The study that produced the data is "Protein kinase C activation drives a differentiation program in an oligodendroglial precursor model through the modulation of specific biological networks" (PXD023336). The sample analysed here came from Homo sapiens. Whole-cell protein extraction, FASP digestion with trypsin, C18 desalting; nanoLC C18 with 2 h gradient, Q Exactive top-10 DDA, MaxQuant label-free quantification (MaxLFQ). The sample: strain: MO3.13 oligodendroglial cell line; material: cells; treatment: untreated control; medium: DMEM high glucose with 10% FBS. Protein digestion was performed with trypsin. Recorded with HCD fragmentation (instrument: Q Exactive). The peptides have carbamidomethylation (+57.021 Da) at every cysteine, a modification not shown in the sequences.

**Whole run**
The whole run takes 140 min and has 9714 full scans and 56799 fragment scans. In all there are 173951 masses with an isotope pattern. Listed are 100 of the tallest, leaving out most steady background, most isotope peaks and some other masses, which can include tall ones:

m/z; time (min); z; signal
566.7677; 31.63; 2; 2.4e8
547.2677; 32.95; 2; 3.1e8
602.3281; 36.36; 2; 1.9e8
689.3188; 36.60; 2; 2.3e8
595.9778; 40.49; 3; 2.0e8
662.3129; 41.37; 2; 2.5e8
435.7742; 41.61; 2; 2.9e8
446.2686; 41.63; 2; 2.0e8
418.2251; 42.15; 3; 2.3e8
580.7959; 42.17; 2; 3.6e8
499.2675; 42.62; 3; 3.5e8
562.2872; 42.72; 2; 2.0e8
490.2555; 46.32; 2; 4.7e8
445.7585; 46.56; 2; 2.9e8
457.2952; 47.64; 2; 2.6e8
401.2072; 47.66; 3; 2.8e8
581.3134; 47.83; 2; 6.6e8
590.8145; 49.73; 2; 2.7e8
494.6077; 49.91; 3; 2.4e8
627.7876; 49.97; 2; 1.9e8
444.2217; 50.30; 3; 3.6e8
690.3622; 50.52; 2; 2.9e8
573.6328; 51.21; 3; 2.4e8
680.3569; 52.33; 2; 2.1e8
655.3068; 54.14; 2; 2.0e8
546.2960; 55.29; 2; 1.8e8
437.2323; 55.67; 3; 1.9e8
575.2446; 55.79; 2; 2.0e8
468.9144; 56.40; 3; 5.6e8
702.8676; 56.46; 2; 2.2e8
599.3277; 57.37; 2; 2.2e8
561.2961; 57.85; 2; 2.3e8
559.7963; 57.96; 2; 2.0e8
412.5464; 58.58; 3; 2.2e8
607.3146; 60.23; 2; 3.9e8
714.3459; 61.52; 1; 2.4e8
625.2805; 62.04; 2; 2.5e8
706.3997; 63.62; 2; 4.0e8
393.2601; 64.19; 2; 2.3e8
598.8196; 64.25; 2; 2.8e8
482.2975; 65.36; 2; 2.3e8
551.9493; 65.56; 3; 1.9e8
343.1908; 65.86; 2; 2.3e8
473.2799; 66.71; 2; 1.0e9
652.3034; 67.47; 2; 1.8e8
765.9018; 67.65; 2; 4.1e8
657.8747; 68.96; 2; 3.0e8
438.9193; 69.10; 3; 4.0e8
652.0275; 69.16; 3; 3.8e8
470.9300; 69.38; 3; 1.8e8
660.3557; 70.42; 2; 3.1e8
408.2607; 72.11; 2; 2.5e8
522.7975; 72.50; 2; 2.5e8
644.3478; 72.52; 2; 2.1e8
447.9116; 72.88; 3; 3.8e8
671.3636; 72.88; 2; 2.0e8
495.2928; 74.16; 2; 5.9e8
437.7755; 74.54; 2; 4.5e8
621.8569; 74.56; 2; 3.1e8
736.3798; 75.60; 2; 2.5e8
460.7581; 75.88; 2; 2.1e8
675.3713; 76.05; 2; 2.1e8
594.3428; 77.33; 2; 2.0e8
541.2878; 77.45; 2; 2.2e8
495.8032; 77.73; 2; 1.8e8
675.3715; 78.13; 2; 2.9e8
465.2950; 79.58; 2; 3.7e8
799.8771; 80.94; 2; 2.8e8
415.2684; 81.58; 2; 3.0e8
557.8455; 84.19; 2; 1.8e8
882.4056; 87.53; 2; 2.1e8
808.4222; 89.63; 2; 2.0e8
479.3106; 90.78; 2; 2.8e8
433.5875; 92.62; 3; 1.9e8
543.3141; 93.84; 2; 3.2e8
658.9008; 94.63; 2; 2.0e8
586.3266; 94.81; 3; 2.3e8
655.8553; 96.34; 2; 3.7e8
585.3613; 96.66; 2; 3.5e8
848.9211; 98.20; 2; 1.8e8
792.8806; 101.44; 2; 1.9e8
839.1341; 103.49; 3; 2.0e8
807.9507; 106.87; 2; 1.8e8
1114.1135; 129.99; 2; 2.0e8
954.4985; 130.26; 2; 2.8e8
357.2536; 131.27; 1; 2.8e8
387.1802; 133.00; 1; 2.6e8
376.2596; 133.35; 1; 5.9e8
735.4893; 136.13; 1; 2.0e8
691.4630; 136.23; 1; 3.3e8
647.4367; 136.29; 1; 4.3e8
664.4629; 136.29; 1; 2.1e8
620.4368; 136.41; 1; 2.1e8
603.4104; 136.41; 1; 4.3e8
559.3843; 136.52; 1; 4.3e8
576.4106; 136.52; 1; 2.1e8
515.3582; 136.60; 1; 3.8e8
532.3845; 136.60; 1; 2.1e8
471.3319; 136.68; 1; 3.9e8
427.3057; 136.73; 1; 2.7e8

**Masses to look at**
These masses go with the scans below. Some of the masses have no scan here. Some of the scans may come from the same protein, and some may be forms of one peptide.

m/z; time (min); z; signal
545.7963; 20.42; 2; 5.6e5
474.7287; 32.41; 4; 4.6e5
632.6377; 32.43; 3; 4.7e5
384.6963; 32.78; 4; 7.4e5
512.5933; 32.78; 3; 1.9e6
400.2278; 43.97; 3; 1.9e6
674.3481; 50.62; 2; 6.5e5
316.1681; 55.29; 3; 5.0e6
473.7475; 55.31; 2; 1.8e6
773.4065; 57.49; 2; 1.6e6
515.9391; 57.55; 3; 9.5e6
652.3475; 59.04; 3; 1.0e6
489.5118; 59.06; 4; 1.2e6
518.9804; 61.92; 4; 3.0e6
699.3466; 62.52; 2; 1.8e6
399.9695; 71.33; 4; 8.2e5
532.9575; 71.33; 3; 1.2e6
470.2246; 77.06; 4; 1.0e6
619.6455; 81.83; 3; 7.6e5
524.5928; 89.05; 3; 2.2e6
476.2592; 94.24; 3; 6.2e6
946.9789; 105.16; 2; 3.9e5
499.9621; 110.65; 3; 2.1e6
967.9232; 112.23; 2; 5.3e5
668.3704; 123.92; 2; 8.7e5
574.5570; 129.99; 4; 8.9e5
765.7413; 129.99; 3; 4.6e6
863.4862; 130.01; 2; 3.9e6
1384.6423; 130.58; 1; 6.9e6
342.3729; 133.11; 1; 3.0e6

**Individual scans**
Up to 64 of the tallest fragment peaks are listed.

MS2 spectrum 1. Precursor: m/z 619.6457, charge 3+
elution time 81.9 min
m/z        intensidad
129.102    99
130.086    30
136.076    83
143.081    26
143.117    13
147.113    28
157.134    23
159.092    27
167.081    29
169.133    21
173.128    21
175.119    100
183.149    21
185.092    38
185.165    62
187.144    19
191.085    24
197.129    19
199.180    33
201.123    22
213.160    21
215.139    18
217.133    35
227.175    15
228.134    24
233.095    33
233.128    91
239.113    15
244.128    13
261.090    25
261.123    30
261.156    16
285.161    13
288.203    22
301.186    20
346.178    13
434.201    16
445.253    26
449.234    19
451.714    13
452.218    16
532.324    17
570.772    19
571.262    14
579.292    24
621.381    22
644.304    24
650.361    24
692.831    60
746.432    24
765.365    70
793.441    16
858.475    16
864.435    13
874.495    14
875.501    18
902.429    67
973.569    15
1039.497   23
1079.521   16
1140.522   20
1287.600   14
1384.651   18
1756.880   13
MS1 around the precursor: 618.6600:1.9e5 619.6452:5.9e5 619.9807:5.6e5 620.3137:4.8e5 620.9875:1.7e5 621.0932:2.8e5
Matched peaks:
y1+ +R	175.12
y4+ +QFE	579.29
y5+ +W	765.37
y6+ +H	902.43
y6++	451.71
y7+ +H	1039.50
y8+ +T	1140.52
y8++	570.77
y9+ +F	1287.60
y9++	644.30
y10+ +P	1384.65
y10++	692.83
b2+ +VL	213.16
y3-NH3+	434.20
a2+	185.17
internal PFT	346.18
imm. Y	136.08
imm. W	159.09
Peptide call: VLPYPFTHHWQFER (secure, 99%)
Source protein: U3 small nucleolar RNA-associated protein 14 homolog A (UTP14A, Q9BVJ6)

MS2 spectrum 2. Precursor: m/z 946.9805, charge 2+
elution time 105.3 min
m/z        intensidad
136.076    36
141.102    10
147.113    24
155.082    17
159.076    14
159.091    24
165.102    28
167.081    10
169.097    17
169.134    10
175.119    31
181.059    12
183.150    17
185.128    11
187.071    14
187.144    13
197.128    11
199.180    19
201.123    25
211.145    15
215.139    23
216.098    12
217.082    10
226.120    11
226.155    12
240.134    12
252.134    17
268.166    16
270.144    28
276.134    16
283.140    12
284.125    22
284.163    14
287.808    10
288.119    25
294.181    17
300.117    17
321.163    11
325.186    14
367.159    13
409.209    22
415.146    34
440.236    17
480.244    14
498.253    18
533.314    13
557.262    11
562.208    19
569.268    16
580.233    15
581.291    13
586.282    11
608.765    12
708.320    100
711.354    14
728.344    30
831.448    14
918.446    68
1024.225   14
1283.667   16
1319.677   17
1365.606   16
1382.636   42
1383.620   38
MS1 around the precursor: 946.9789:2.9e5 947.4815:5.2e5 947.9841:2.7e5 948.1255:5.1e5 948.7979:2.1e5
Matched peaks:
y1+ +K	147.11
y2+ +F	294.18
y3+ +D	409.21
y6+ +PSD	708.32
b2+ +TG	159.08
b3+ +E	288.12
internal PSD	300.12
internal PSDD	415.15
Peptide call: TGESTVLSSIPLPSDDFK (probable, 90%)
Source protein: Palmdelphin (PALMD, Q9NP74)

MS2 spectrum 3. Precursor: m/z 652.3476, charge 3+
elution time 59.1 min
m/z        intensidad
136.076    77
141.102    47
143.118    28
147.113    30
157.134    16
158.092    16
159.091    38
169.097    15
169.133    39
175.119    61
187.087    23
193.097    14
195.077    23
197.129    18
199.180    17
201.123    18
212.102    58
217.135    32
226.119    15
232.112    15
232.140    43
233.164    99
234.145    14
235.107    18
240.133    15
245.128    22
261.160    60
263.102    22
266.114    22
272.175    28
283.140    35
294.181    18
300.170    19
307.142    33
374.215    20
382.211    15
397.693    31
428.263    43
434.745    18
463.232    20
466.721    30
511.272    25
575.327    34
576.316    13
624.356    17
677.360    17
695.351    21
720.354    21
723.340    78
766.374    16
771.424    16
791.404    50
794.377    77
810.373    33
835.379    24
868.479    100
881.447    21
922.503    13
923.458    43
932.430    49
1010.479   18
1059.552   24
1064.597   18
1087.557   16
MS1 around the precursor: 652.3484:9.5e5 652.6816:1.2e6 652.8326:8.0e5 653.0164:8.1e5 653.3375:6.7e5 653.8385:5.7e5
Matched peaks:
y1+ +R	175.12
y3+ +AQ	374.22
y4+ +H	511.27
y5+ +L	624.36
y6+ +F	771.42
y7+ +P	868.48
y7++	434.75
y9+ +PV	1064.60
b6+	723.34
b7+ +A	794.38
b7++	397.69
b10+ +PPV	1087.56
b14++	791.40
y1-NH3+	158.09
b4-NH3+	463.23
a10+	1059.55
internal PPV	294.18
Peptide call: RPPENEAPPVPFLHAQR (secure, 99%)
Source protein: GPI-anchor transamidase component PIGT (PIGT, Q969N2)
Probable co-eluting peptide: NPAVLSAASFDGR [z=2] - b2+ 212.10, y2+ 232.14, b3+ 283.14, b4+ 382.21, y8+ 810.37, y9+ 923.46

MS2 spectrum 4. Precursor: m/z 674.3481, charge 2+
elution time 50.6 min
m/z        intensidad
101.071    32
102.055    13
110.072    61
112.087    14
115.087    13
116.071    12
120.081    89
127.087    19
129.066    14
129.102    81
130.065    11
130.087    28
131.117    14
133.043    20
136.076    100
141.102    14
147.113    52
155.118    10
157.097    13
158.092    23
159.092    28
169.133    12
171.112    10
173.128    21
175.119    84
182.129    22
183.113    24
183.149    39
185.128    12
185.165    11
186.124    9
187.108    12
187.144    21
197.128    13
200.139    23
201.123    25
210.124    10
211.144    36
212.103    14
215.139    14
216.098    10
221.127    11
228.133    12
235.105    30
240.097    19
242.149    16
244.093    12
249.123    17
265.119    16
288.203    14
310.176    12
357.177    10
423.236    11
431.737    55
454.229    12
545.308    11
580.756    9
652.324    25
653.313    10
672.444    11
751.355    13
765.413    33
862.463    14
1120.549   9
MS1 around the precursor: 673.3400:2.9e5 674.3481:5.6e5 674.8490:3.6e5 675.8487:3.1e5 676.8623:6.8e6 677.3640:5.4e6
Matched peaks:
y1+ +R	175.12
y2+ +L	288.20
y6+	751.36
y9+ +LQQ	1120.55
b2+ +QV	228.13
y1-NH3+	158.09
b2-H2O+	210.12
a1+	101.07
a2+	200.14
imm. R-NH3	112.09
imm. C(cam)	133.04
Peptide call: QVLQQCMATLR (probable, 90%)
Source protein: Lysine-specific histone demethylase 2 (KDM1B, Q8NB78)

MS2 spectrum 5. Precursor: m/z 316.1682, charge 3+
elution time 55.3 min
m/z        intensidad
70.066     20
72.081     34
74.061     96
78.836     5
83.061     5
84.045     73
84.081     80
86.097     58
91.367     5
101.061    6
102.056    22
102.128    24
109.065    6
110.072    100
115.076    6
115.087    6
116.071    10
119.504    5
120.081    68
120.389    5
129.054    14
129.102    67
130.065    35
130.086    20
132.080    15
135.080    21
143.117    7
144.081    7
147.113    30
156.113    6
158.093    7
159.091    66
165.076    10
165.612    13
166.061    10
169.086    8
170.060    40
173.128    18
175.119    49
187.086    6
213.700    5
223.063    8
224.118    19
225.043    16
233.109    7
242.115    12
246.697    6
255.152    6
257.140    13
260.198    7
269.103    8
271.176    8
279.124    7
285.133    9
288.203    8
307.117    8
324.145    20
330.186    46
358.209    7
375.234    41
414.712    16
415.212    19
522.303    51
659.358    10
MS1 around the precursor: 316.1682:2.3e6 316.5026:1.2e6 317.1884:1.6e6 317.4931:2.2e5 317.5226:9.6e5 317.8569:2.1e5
Matched peaks:
y1+ +R	175.12
y2+ +I	288.20
y3+ +S	375.23
y4+ +F	522.30
y5+ +H	659.36
y5++	330.19
y1-NH3+	158.09
y2-NH3+	271.18
y3-NH3+	358.21
y6-NH3++	414.71
a1+	74.06
internal HF-CO	257.14
internal HF	285.13
internal WH	324.15
imm. L/I	86.10
imm. H	110.07
imm. F	120.08
imm. W	159.09
Peptide call: TWHFSIR (secure, 99%)
Source protein: LIM domain-binding protein 1 (LDB1, Q86U70)

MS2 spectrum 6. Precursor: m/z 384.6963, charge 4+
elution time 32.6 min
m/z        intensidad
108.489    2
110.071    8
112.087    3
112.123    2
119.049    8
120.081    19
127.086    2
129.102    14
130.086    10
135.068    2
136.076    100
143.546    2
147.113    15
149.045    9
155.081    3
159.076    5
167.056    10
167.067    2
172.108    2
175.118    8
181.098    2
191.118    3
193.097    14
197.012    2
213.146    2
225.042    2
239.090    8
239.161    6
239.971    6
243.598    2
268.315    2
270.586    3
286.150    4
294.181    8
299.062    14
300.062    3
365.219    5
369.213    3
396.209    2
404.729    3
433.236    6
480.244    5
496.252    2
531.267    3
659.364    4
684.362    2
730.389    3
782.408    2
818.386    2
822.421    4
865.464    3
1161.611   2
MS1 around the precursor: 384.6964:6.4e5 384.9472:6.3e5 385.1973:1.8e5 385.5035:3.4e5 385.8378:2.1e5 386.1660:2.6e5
Matched peaks:
y1+ +K	147.11
y2+ +F	294.18
y3+ +A	365.22
y4+ +D	480.24
b7+	822.42
y1-H2O+	129.10
y1-NH3+	130.09
internal PG-CO	127.09
internal PG	155.08
imm. R-NH3	112.09
imm. F	120.08
imm. Y	136.08
Peptide call: YKRPGYGAYDAFK (probable, 90%)
Source protein: Eukaryotic translation initiation factor 2 subunit 1 (EIF2S1, P05198)

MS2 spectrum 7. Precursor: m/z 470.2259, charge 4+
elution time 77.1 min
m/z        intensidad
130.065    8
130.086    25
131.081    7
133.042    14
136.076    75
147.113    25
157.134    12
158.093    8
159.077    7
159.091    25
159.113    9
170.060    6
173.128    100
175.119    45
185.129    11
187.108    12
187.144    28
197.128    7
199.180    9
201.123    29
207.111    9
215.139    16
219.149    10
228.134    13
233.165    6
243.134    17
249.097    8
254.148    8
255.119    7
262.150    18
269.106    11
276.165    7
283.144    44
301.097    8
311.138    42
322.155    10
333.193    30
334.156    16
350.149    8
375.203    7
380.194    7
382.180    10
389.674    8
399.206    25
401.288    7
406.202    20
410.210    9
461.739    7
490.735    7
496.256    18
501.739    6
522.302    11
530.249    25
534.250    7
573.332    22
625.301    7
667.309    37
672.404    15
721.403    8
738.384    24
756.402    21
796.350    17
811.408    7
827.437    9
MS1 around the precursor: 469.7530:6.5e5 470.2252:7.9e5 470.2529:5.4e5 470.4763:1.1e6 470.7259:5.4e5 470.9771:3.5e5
Matched peaks:
y1+ +R	175.12
y2+ +S	262.15
y3+ +H	399.21
y4+ +M	530.25
y5+ +H	667.31
y5++	334.16
y6+ +E	796.35
y8++ +AL	490.74
y9++ +S	534.25
b2+ +YF	311.14
b3+ +V	410.21
y1-NH3+	158.09
y3-NH3+	382.18
y6-H2O++	389.67
a2+	283.14
internal FVQ	375.20
internal LEH	380.19
imm. C(cam)	133.04
imm. Y	136.08
Peptide call: YFVQLCSALEHMHSR (secure, 99%)
Source protein: Serine/threonine-protein kinase Nek7 (NEK7, Q8TDX7)

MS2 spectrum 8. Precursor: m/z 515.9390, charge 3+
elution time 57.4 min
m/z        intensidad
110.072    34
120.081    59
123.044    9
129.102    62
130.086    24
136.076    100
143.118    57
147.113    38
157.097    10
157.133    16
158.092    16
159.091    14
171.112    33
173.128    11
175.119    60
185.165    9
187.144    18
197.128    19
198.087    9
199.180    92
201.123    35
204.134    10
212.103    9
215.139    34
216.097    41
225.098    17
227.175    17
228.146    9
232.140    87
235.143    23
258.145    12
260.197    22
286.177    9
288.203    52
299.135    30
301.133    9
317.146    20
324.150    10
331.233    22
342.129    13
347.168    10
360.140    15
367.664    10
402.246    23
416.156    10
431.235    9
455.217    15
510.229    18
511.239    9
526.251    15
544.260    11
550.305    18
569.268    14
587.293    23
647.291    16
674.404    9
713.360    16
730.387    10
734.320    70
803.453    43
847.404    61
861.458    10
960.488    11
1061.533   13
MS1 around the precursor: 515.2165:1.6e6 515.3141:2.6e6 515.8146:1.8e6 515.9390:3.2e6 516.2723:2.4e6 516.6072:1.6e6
Matched peaks:
y1+ +R	175.12
y2+ +G	232.14
y3+ +D	347.17
y4+ +Y	510.23
y5+ +H	647.29
y5++	324.15
y6+ +S	734.32
y6++	367.66
y7+ +I	847.40
y8+ +I	960.49
y9+ +T	1061.53
b2+ +LG	171.11
y1-NH3+	158.09
a2+	143.12
internal GVT	258.15
internal TNT-H2O	299.14
internal TNT	317.15
internal HYD	416.16
imm. H	110.07
imm. Y	136.08
Peptide call: LGVTNTIISHYDGR (secure, 99%)
Source protein: 28S rRNA (cytosine(4447)-C(5))-methyltransferase (NOP2, P46087)

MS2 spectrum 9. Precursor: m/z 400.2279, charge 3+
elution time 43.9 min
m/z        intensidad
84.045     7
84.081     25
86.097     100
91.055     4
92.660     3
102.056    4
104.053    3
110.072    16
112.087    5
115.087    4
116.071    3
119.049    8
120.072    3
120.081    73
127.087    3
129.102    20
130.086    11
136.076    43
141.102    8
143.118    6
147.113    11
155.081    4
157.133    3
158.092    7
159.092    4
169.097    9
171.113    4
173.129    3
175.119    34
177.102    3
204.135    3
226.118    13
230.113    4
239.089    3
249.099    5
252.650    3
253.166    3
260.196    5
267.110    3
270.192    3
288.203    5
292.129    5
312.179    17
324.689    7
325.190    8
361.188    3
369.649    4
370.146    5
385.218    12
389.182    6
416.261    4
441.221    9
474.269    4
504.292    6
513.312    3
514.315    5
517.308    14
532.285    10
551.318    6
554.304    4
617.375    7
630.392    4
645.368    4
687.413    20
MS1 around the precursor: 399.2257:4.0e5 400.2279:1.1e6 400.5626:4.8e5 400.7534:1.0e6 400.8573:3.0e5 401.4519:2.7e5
Matched peaks:
y1+ +R	175.12
y2+ +H	312.18
y3+ +E	441.22
y4+ +L	554.30
b2+ +LR	270.19
b3+ +D	385.22
b4+ +F	532.29
b5+ +L	645.37
y1-NH3+	158.09
y5-H2O++	325.19
b2-NH3+	253.17
b2-NH3++	127.09
a4+	504.29
a5+	617.38
internal EH-H2O	249.10
internal EH	267.11
imm. E-H2O	84.05
imm. L/I	86.10
imm. E	102.06
imm. H	110.07
imm. R-NH3	112.09
imm. F	120.08
Peptide call: LRDFLLEHR (secure, 99%)
Source protein: Syntaxin-18 (STX18, Q9P2W9)
Probable co-eluting peptide: LGITQLR [z=2] - b2+ 171.11, y2+ 288.20, y3+ 416.26, y4+ 517.31, y5+ 630.39, y6+ 687.41

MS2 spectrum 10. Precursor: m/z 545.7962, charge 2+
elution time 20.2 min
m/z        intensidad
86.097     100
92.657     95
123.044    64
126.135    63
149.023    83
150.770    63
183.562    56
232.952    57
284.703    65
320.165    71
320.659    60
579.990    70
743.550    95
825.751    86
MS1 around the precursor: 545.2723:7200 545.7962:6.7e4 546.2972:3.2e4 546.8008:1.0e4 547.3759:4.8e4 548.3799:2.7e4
Matched peaks:
b2+ +RY	320.17
imm. L/I	86.10
Peptide call: RYQM(+15.99)VIHK (uncertain, 60%) or something else (uncertain, 40%)
Source protein: Arginyl-tRNA--protein transferase 1 (ATE1, O95260), if the peptide is right

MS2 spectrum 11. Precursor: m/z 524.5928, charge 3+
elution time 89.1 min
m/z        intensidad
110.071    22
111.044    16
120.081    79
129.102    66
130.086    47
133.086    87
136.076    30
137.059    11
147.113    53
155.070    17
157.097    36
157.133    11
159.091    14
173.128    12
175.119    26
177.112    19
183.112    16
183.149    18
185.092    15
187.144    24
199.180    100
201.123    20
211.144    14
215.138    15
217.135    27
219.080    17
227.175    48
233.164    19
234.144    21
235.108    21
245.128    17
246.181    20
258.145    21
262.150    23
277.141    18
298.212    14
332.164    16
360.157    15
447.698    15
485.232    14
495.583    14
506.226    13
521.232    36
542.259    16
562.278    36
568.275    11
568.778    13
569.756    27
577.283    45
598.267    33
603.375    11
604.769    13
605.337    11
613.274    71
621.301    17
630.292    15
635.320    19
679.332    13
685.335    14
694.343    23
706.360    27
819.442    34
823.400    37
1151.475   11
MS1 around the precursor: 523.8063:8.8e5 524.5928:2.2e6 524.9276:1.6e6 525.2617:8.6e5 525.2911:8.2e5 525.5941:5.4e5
Matched peaks:
y1+ +K	147.11
y2+ +S	234.14
y13++	694.34
y14+++ +P	495.58
b2+ +SP	185.09
b3+ +F	332.16
y1-H2O+	129.10
y1-NH3+	130.09
y11-NH3++	568.78
y13-H2O++	685.34
a2+	157.10
internal SVA	258.15
imm. F	120.08
Peptide call: SPFSVAVSPSLDLSK plus a calcium ion in place of two protons (+37.947 Da), site not determined (uncertain, 40%) or something else (uncertain, 60%)
Source protein: Filamin-A (FLNA, P21333), if the peptide is right

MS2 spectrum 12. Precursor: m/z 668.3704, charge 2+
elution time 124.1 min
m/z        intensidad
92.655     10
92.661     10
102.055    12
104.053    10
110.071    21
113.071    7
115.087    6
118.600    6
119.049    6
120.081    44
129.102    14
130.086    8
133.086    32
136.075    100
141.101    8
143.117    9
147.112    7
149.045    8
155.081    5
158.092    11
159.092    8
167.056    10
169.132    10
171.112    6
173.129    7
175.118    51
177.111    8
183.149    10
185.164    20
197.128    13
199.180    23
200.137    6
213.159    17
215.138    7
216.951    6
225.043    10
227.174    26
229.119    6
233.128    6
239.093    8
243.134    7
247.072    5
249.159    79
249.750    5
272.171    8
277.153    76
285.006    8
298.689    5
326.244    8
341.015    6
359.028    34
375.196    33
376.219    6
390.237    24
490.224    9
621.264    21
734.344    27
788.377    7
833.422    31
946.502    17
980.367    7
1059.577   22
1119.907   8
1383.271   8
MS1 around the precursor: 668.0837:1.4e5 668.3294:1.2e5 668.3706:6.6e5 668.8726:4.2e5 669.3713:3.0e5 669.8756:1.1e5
Matched peaks:
y1+ +R	175.12
y3+ +AE	375.20
y4+ +D	490.22
y5+ +M	621.26
y6+ +L	734.34
y7+ +V	833.42
y8+ +L	946.50
y9+ +L	1059.58
b2+ +YL	277.15
b3+ +L	390.24
y1-NH3+	158.09
a2+	249.16
internal LV-CO	185.16
internal LL-CO	199.18
internal LV	213.16
internal LL	227.17
internal MD	247.07
internal LLV	326.24
imm. E	102.06
imm. M	104.05
imm. Y	136.08
Peptide call: YLLLVLMDAER (secure, 99%)
Source protein: Signal recognition particle subunit SRP68 (SRP68, Q9UHB9)

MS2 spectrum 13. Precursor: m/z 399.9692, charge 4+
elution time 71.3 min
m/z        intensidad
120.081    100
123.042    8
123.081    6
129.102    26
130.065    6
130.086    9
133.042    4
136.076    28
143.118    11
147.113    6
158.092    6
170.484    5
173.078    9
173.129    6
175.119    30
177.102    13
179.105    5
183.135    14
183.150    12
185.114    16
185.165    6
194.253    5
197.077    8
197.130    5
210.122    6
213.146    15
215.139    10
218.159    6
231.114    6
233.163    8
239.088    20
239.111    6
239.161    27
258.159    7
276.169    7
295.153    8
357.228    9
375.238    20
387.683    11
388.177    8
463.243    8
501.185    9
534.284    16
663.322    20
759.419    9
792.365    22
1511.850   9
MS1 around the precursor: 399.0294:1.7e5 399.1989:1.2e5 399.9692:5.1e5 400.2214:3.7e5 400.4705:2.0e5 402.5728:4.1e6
Matched peaks:
y1+ +R	175.12
y3+ +CK	463.24
y4+ +A	534.28
y5+ +E	663.32
y6+ +E	792.37
b2+ +KF	276.17
b3+ +V	375.24
y1-NH3+	158.09
y6-H2O++	387.68
y6-NH3++	388.18
b2-H2O+	258.16
b3-H2O+	357.23
imm. F	120.08
imm. C(cam)	133.04
Peptide call: KFVIGFIEEACKR (secure, 99%)
Source protein: Symplekin (SYMPK, Q92797)

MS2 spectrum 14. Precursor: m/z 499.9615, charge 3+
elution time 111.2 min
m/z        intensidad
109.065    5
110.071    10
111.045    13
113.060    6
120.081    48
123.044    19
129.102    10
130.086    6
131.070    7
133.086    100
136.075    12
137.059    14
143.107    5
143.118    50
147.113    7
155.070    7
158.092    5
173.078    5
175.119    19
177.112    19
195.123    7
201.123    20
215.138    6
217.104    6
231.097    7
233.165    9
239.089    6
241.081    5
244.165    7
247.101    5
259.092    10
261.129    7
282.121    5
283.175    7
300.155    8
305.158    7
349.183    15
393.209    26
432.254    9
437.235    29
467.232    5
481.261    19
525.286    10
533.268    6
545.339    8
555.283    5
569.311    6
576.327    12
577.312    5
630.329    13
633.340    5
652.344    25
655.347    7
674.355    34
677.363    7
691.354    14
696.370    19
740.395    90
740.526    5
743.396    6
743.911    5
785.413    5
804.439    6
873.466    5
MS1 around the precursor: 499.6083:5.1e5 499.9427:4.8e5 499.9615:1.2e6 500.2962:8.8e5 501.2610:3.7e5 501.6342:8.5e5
Matched peaks:
y1+ +K	147.11
y3+ +ER	432.25
y4+ +L	545.34
y7+ +EQA	873.47
y7++	437.24
y1-H2O+	129.10
y1-NH3+	130.09
b3-NH3++	177.11
Peptide call: KLQAALEQALERK (favoured, 80%) or something else (outside chance, 20%)
Source protein: DENN domain-containing protein 2B (DENND2B, P78524), if the peptide is right

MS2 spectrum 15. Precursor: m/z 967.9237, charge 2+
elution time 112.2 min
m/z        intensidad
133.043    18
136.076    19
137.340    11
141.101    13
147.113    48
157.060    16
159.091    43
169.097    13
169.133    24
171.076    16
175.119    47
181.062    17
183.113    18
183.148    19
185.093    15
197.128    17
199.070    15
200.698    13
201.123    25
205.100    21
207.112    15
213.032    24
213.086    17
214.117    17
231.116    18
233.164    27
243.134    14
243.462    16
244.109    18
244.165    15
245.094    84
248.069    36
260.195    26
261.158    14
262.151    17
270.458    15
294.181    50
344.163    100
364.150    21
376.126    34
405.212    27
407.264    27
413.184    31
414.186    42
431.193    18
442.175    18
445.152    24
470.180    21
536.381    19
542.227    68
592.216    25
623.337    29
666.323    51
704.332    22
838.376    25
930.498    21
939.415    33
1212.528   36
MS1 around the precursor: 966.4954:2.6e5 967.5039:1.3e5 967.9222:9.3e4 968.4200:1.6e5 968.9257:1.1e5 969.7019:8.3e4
Matched peaks:
y1+ +K	147.11
y2+ +F	294.18
y5+ +GWE	666.32
y7+ +GD	838.38
y8+ +T	939.42
y10+ +SW	1212.53
b2+ +SC	248.07
b3+ +Q	376.13
y3-H2O+	405.21
b4-H2O+	445.15
b5-H2O+	592.22
imm. C(cam)	133.04
imm. W	159.09
Peptide call: SCQSFISWTGDGWEFK (secure, 99%)
Source protein: Protein C-ets-1 (ETS1, P14921) (or a close relative)

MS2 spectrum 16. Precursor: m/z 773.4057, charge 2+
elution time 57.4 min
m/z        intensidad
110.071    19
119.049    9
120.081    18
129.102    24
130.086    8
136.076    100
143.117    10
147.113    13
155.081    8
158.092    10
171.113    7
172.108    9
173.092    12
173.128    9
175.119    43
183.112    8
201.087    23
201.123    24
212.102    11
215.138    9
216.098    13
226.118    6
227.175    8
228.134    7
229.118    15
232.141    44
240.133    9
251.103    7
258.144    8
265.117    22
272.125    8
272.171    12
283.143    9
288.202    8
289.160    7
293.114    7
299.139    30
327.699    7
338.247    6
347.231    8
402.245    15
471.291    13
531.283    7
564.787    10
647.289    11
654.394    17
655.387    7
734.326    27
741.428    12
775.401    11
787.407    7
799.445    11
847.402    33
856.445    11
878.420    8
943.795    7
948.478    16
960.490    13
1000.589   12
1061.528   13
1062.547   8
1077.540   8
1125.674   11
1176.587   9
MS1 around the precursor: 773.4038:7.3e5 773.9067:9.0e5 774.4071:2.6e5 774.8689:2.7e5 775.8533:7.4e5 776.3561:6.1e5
Same neutral mass as scan 8, at another charge and at about the same time. Shared peaks include that scan's b2+, y1+, y2+, y5+, y6+, y7+, y8+ and y9+.
Matched peaks:
y1+ +R	175.12
y2+ +G	232.14
y5+ +HYD	647.29
y6+ +S	734.33
y7+ +I	847.40
y8+ +I	960.49
y9+ +T	1061.53
b2+ +LG	171.11
y1-NH3+	158.09
a2+	143.12
internal GVT-H2O	240.13
internal GVT	258.14
imm. H	110.07
imm. Y	136.08
Peptide call: LGVTNTIISHYDGR (secure, 99%)
Source protein: 28S rRNA (cytosine(4447)-C(5))-methyltransferase (NOP2, P46087)

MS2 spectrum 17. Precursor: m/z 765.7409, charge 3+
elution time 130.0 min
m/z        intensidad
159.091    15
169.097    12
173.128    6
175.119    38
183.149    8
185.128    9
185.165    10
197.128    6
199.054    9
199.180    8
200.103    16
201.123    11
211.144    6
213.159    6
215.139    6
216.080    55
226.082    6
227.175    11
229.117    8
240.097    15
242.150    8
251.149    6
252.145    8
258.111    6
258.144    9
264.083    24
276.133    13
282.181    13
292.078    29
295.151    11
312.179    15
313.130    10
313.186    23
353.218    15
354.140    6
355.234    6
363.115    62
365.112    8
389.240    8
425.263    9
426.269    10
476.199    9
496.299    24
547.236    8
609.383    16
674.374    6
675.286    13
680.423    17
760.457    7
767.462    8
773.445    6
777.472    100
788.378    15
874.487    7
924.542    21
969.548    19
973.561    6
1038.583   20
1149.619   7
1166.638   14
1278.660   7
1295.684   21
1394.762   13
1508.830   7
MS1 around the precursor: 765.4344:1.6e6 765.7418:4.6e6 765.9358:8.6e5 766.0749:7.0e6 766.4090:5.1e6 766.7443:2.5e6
Matched peaks:
y1+ +R	175.12
y2+ +H	312.18
y3+ +I	425.26
y4+ +A	496.30
y5+ +I	609.38
y6+ +A	680.42
y7+ +P	777.47
y7++	389.24
y8+ +F	924.54
y9+ +N	1038.58
y10+ +Q	1166.64
y11+ +E	1295.68
y12+ +V	1394.76
b2+ +CM	292.08
b3+ +A	363.12
b4+ +L	476.20
b5+ +A	547.24
b7+ +QL	788.38
y2-NH3+	295.15
y10-NH3+	1149.62
y11-NH3+	1278.66
a2+	264.08
internal PA	169.10
internal AL	185.13
internal LV-CO	185.17
internal LL-CO	199.18
internal AQ	200.10
internal VE-CO	201.12
internal LV	213.16
internal LL	227.18
internal VE	229.12
internal QL	242.15
internal IH	251.15
internal PAI	282.18
internal LAQ	313.19
internal PAIA	353.22
internal QLL	355.23
internal LAQL	426.27
Peptide call: CMALAQLLVEQNFPAIAIHR (secure, 99%)
Source protein: ATP-dependent RNA helicase DDX39A (DDX39A, O00148)
Probable co-eluting peptide: WSGLLVTVGEVLEK [z=2] - y6+ 674.37, y7+ 773.45, y8+ 874.49, y9+ 973.56

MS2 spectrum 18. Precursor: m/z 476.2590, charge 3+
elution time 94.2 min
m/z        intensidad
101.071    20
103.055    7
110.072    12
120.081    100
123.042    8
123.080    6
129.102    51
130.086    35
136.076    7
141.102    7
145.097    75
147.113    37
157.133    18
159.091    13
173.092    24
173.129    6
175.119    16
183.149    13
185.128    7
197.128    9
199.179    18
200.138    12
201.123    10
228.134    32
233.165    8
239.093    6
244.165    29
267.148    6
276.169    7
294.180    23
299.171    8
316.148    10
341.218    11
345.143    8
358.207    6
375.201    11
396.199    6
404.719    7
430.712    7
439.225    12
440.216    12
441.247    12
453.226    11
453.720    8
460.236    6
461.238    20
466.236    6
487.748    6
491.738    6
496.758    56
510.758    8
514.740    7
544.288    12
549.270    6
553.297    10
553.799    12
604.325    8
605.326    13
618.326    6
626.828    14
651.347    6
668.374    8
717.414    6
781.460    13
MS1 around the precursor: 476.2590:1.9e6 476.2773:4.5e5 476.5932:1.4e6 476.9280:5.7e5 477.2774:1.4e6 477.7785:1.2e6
Matched peaks:
y1+ +R	175.12
y9++	510.76
b2+ +VP	197.13
b3+ +P	294.18
b3-H2O+	276.17
imm. Q	101.07
imm. F	120.08
Peptide call: VPPLFVPQGTSER (outside chance, 25%) or something else (favoured, 75%)
Source protein: Protein mono-ADP-ribosyltransferase PARP12 (PARP12, Q9H0J9), if the peptide is right

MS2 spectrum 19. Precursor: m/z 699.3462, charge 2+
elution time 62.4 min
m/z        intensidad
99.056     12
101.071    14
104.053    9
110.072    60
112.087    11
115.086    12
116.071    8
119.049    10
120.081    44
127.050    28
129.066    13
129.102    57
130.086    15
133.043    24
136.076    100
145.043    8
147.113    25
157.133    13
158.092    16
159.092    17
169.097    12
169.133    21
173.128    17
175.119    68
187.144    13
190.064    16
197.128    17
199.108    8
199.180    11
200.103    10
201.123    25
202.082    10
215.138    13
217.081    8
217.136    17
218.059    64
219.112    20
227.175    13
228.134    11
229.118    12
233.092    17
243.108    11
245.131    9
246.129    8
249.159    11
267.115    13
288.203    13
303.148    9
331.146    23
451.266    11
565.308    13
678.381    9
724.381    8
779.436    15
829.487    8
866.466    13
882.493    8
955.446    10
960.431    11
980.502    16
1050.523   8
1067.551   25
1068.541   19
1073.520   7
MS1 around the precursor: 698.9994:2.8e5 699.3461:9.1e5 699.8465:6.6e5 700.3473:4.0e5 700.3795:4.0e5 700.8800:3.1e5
Matched peaks:
y1+ +R	175.12
y2+ +L	288.20
y3+ +Y	451.27
y4+ +N	565.31
y5+ +L	678.38
y6+ +T	779.44
y7+ +S	866.47
y8+ +N	980.50
y9+ +S	1067.55
b2+ +CG	218.06
b3+ +L	331.15
y1-NH3+	158.09
y9-NH3+	1050.52
a1+	133.04
a2+	190.06
a3+	303.15
imm. R-NH3	112.09
imm. Y	136.08
Peptide call: CGLSNSTLNYLR (secure, 99%)
Source protein: LIM domain-binding protein 1 (LDB1, Q86U70)

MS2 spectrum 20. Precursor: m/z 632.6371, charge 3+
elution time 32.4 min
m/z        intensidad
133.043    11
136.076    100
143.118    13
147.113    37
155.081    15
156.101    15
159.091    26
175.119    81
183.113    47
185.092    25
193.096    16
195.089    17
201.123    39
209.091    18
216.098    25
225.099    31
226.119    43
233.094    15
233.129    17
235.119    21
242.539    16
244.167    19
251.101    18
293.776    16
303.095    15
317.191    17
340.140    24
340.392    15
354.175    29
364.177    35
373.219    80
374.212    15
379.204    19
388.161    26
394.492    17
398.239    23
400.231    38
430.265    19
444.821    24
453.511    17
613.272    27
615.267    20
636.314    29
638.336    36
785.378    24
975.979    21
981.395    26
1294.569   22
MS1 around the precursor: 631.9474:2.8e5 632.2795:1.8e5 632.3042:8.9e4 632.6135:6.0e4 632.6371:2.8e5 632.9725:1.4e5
Matched peaks:
y1+ +R	175.12
y3+ +PQ	400.23
y5+ +TH	638.34
b2+ +HS	225.10
b3+ +Y	388.16
b5+ +PQ	613.27
internal PQQ	354.18
imm. Y	136.08
imm. W	159.09
Peptide call: HSYPQQAPYWTHPQR (probable, 90%)
Source protein: Fibroblast growth factor receptor 4 (FGFR4, P22455)

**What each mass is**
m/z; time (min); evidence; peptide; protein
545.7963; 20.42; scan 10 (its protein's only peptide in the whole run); RYQM(+15.99)VIHK (uncertain); ATE1, if the peptide is right (rests on one peptide)
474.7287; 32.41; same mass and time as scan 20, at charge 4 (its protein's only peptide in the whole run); HSYPQQAPYWTHPQR; FGFR4 (rests on one peptide)
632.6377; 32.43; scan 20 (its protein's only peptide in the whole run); HSYPQQAPYWTHPQR; FGFR4 (rests on one peptide)
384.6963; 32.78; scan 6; YKRPGYGAYDAFK; EIF2S1
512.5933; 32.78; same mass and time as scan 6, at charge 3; YKRPGYGAYDAFK; EIF2S1
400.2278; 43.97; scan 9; LRDFLLEHR; STX18
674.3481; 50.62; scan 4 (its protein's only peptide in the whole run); QVLQQCMATLR; KDM1B (rests on one peptide)
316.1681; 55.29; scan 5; TWHFSIR; LDB1
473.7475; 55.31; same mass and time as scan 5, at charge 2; TWHFSIR; LDB1
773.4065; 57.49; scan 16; LGVTNTIISHYDGR; NOP2
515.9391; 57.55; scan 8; LGVTNTIISHYDGR; NOP2
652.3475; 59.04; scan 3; RPPENEAPPVPFLHAQR; PIGT
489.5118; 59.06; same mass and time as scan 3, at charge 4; RPPENEAPPVPFLHAQR; PIGT
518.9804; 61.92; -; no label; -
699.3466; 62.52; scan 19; CGLSNSTLNYLR; LDB1
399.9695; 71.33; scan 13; KFVIGFIEEACKR; SYMPK
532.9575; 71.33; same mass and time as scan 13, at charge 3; KFVIGFIEEACKR; SYMPK
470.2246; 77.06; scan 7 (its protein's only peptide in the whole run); YFVQLCSALEHMHSR; NEK7 (rests on one peptide)
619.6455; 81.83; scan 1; VLPYPFTHHWQFER; UTP14A
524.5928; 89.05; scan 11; SPFSVAVSPSLDLSK with a calcium ion in place of two protons (+37.947 Da); the site is not settled (only a guess); FLNA, if the peptide is right
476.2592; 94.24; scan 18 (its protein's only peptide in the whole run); VPPLFVPQGTSER (only a guess); PARP12, if the peptide is right (rests on one peptide)
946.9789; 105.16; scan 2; TGESTVLSSIPLPSDDFK; PALMD
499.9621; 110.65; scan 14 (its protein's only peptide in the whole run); KLQAALEQALERK (uncertain); DENND2B, if the peptide is right (rests on one peptide)
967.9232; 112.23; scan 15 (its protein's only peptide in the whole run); SCQSFISWTGDGWEFK; ETS1 (or a close relative) (rests on one peptide)
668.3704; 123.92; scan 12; YLLLVLMDAER; SRP68
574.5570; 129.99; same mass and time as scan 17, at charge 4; CMALAQLLVEQNFPAIAIHR; DDX39A
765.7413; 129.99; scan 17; CMALAQLLVEQNFPAIAIHR; DDX39A
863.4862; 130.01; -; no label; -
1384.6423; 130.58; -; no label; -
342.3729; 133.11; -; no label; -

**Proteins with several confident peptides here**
- Scans 5 and 19: 2 peptides of LIM domain-binding protein 1 (LDB1, Q86U70). These scans cover residues 196-202 and 233-244 of its 411 residues.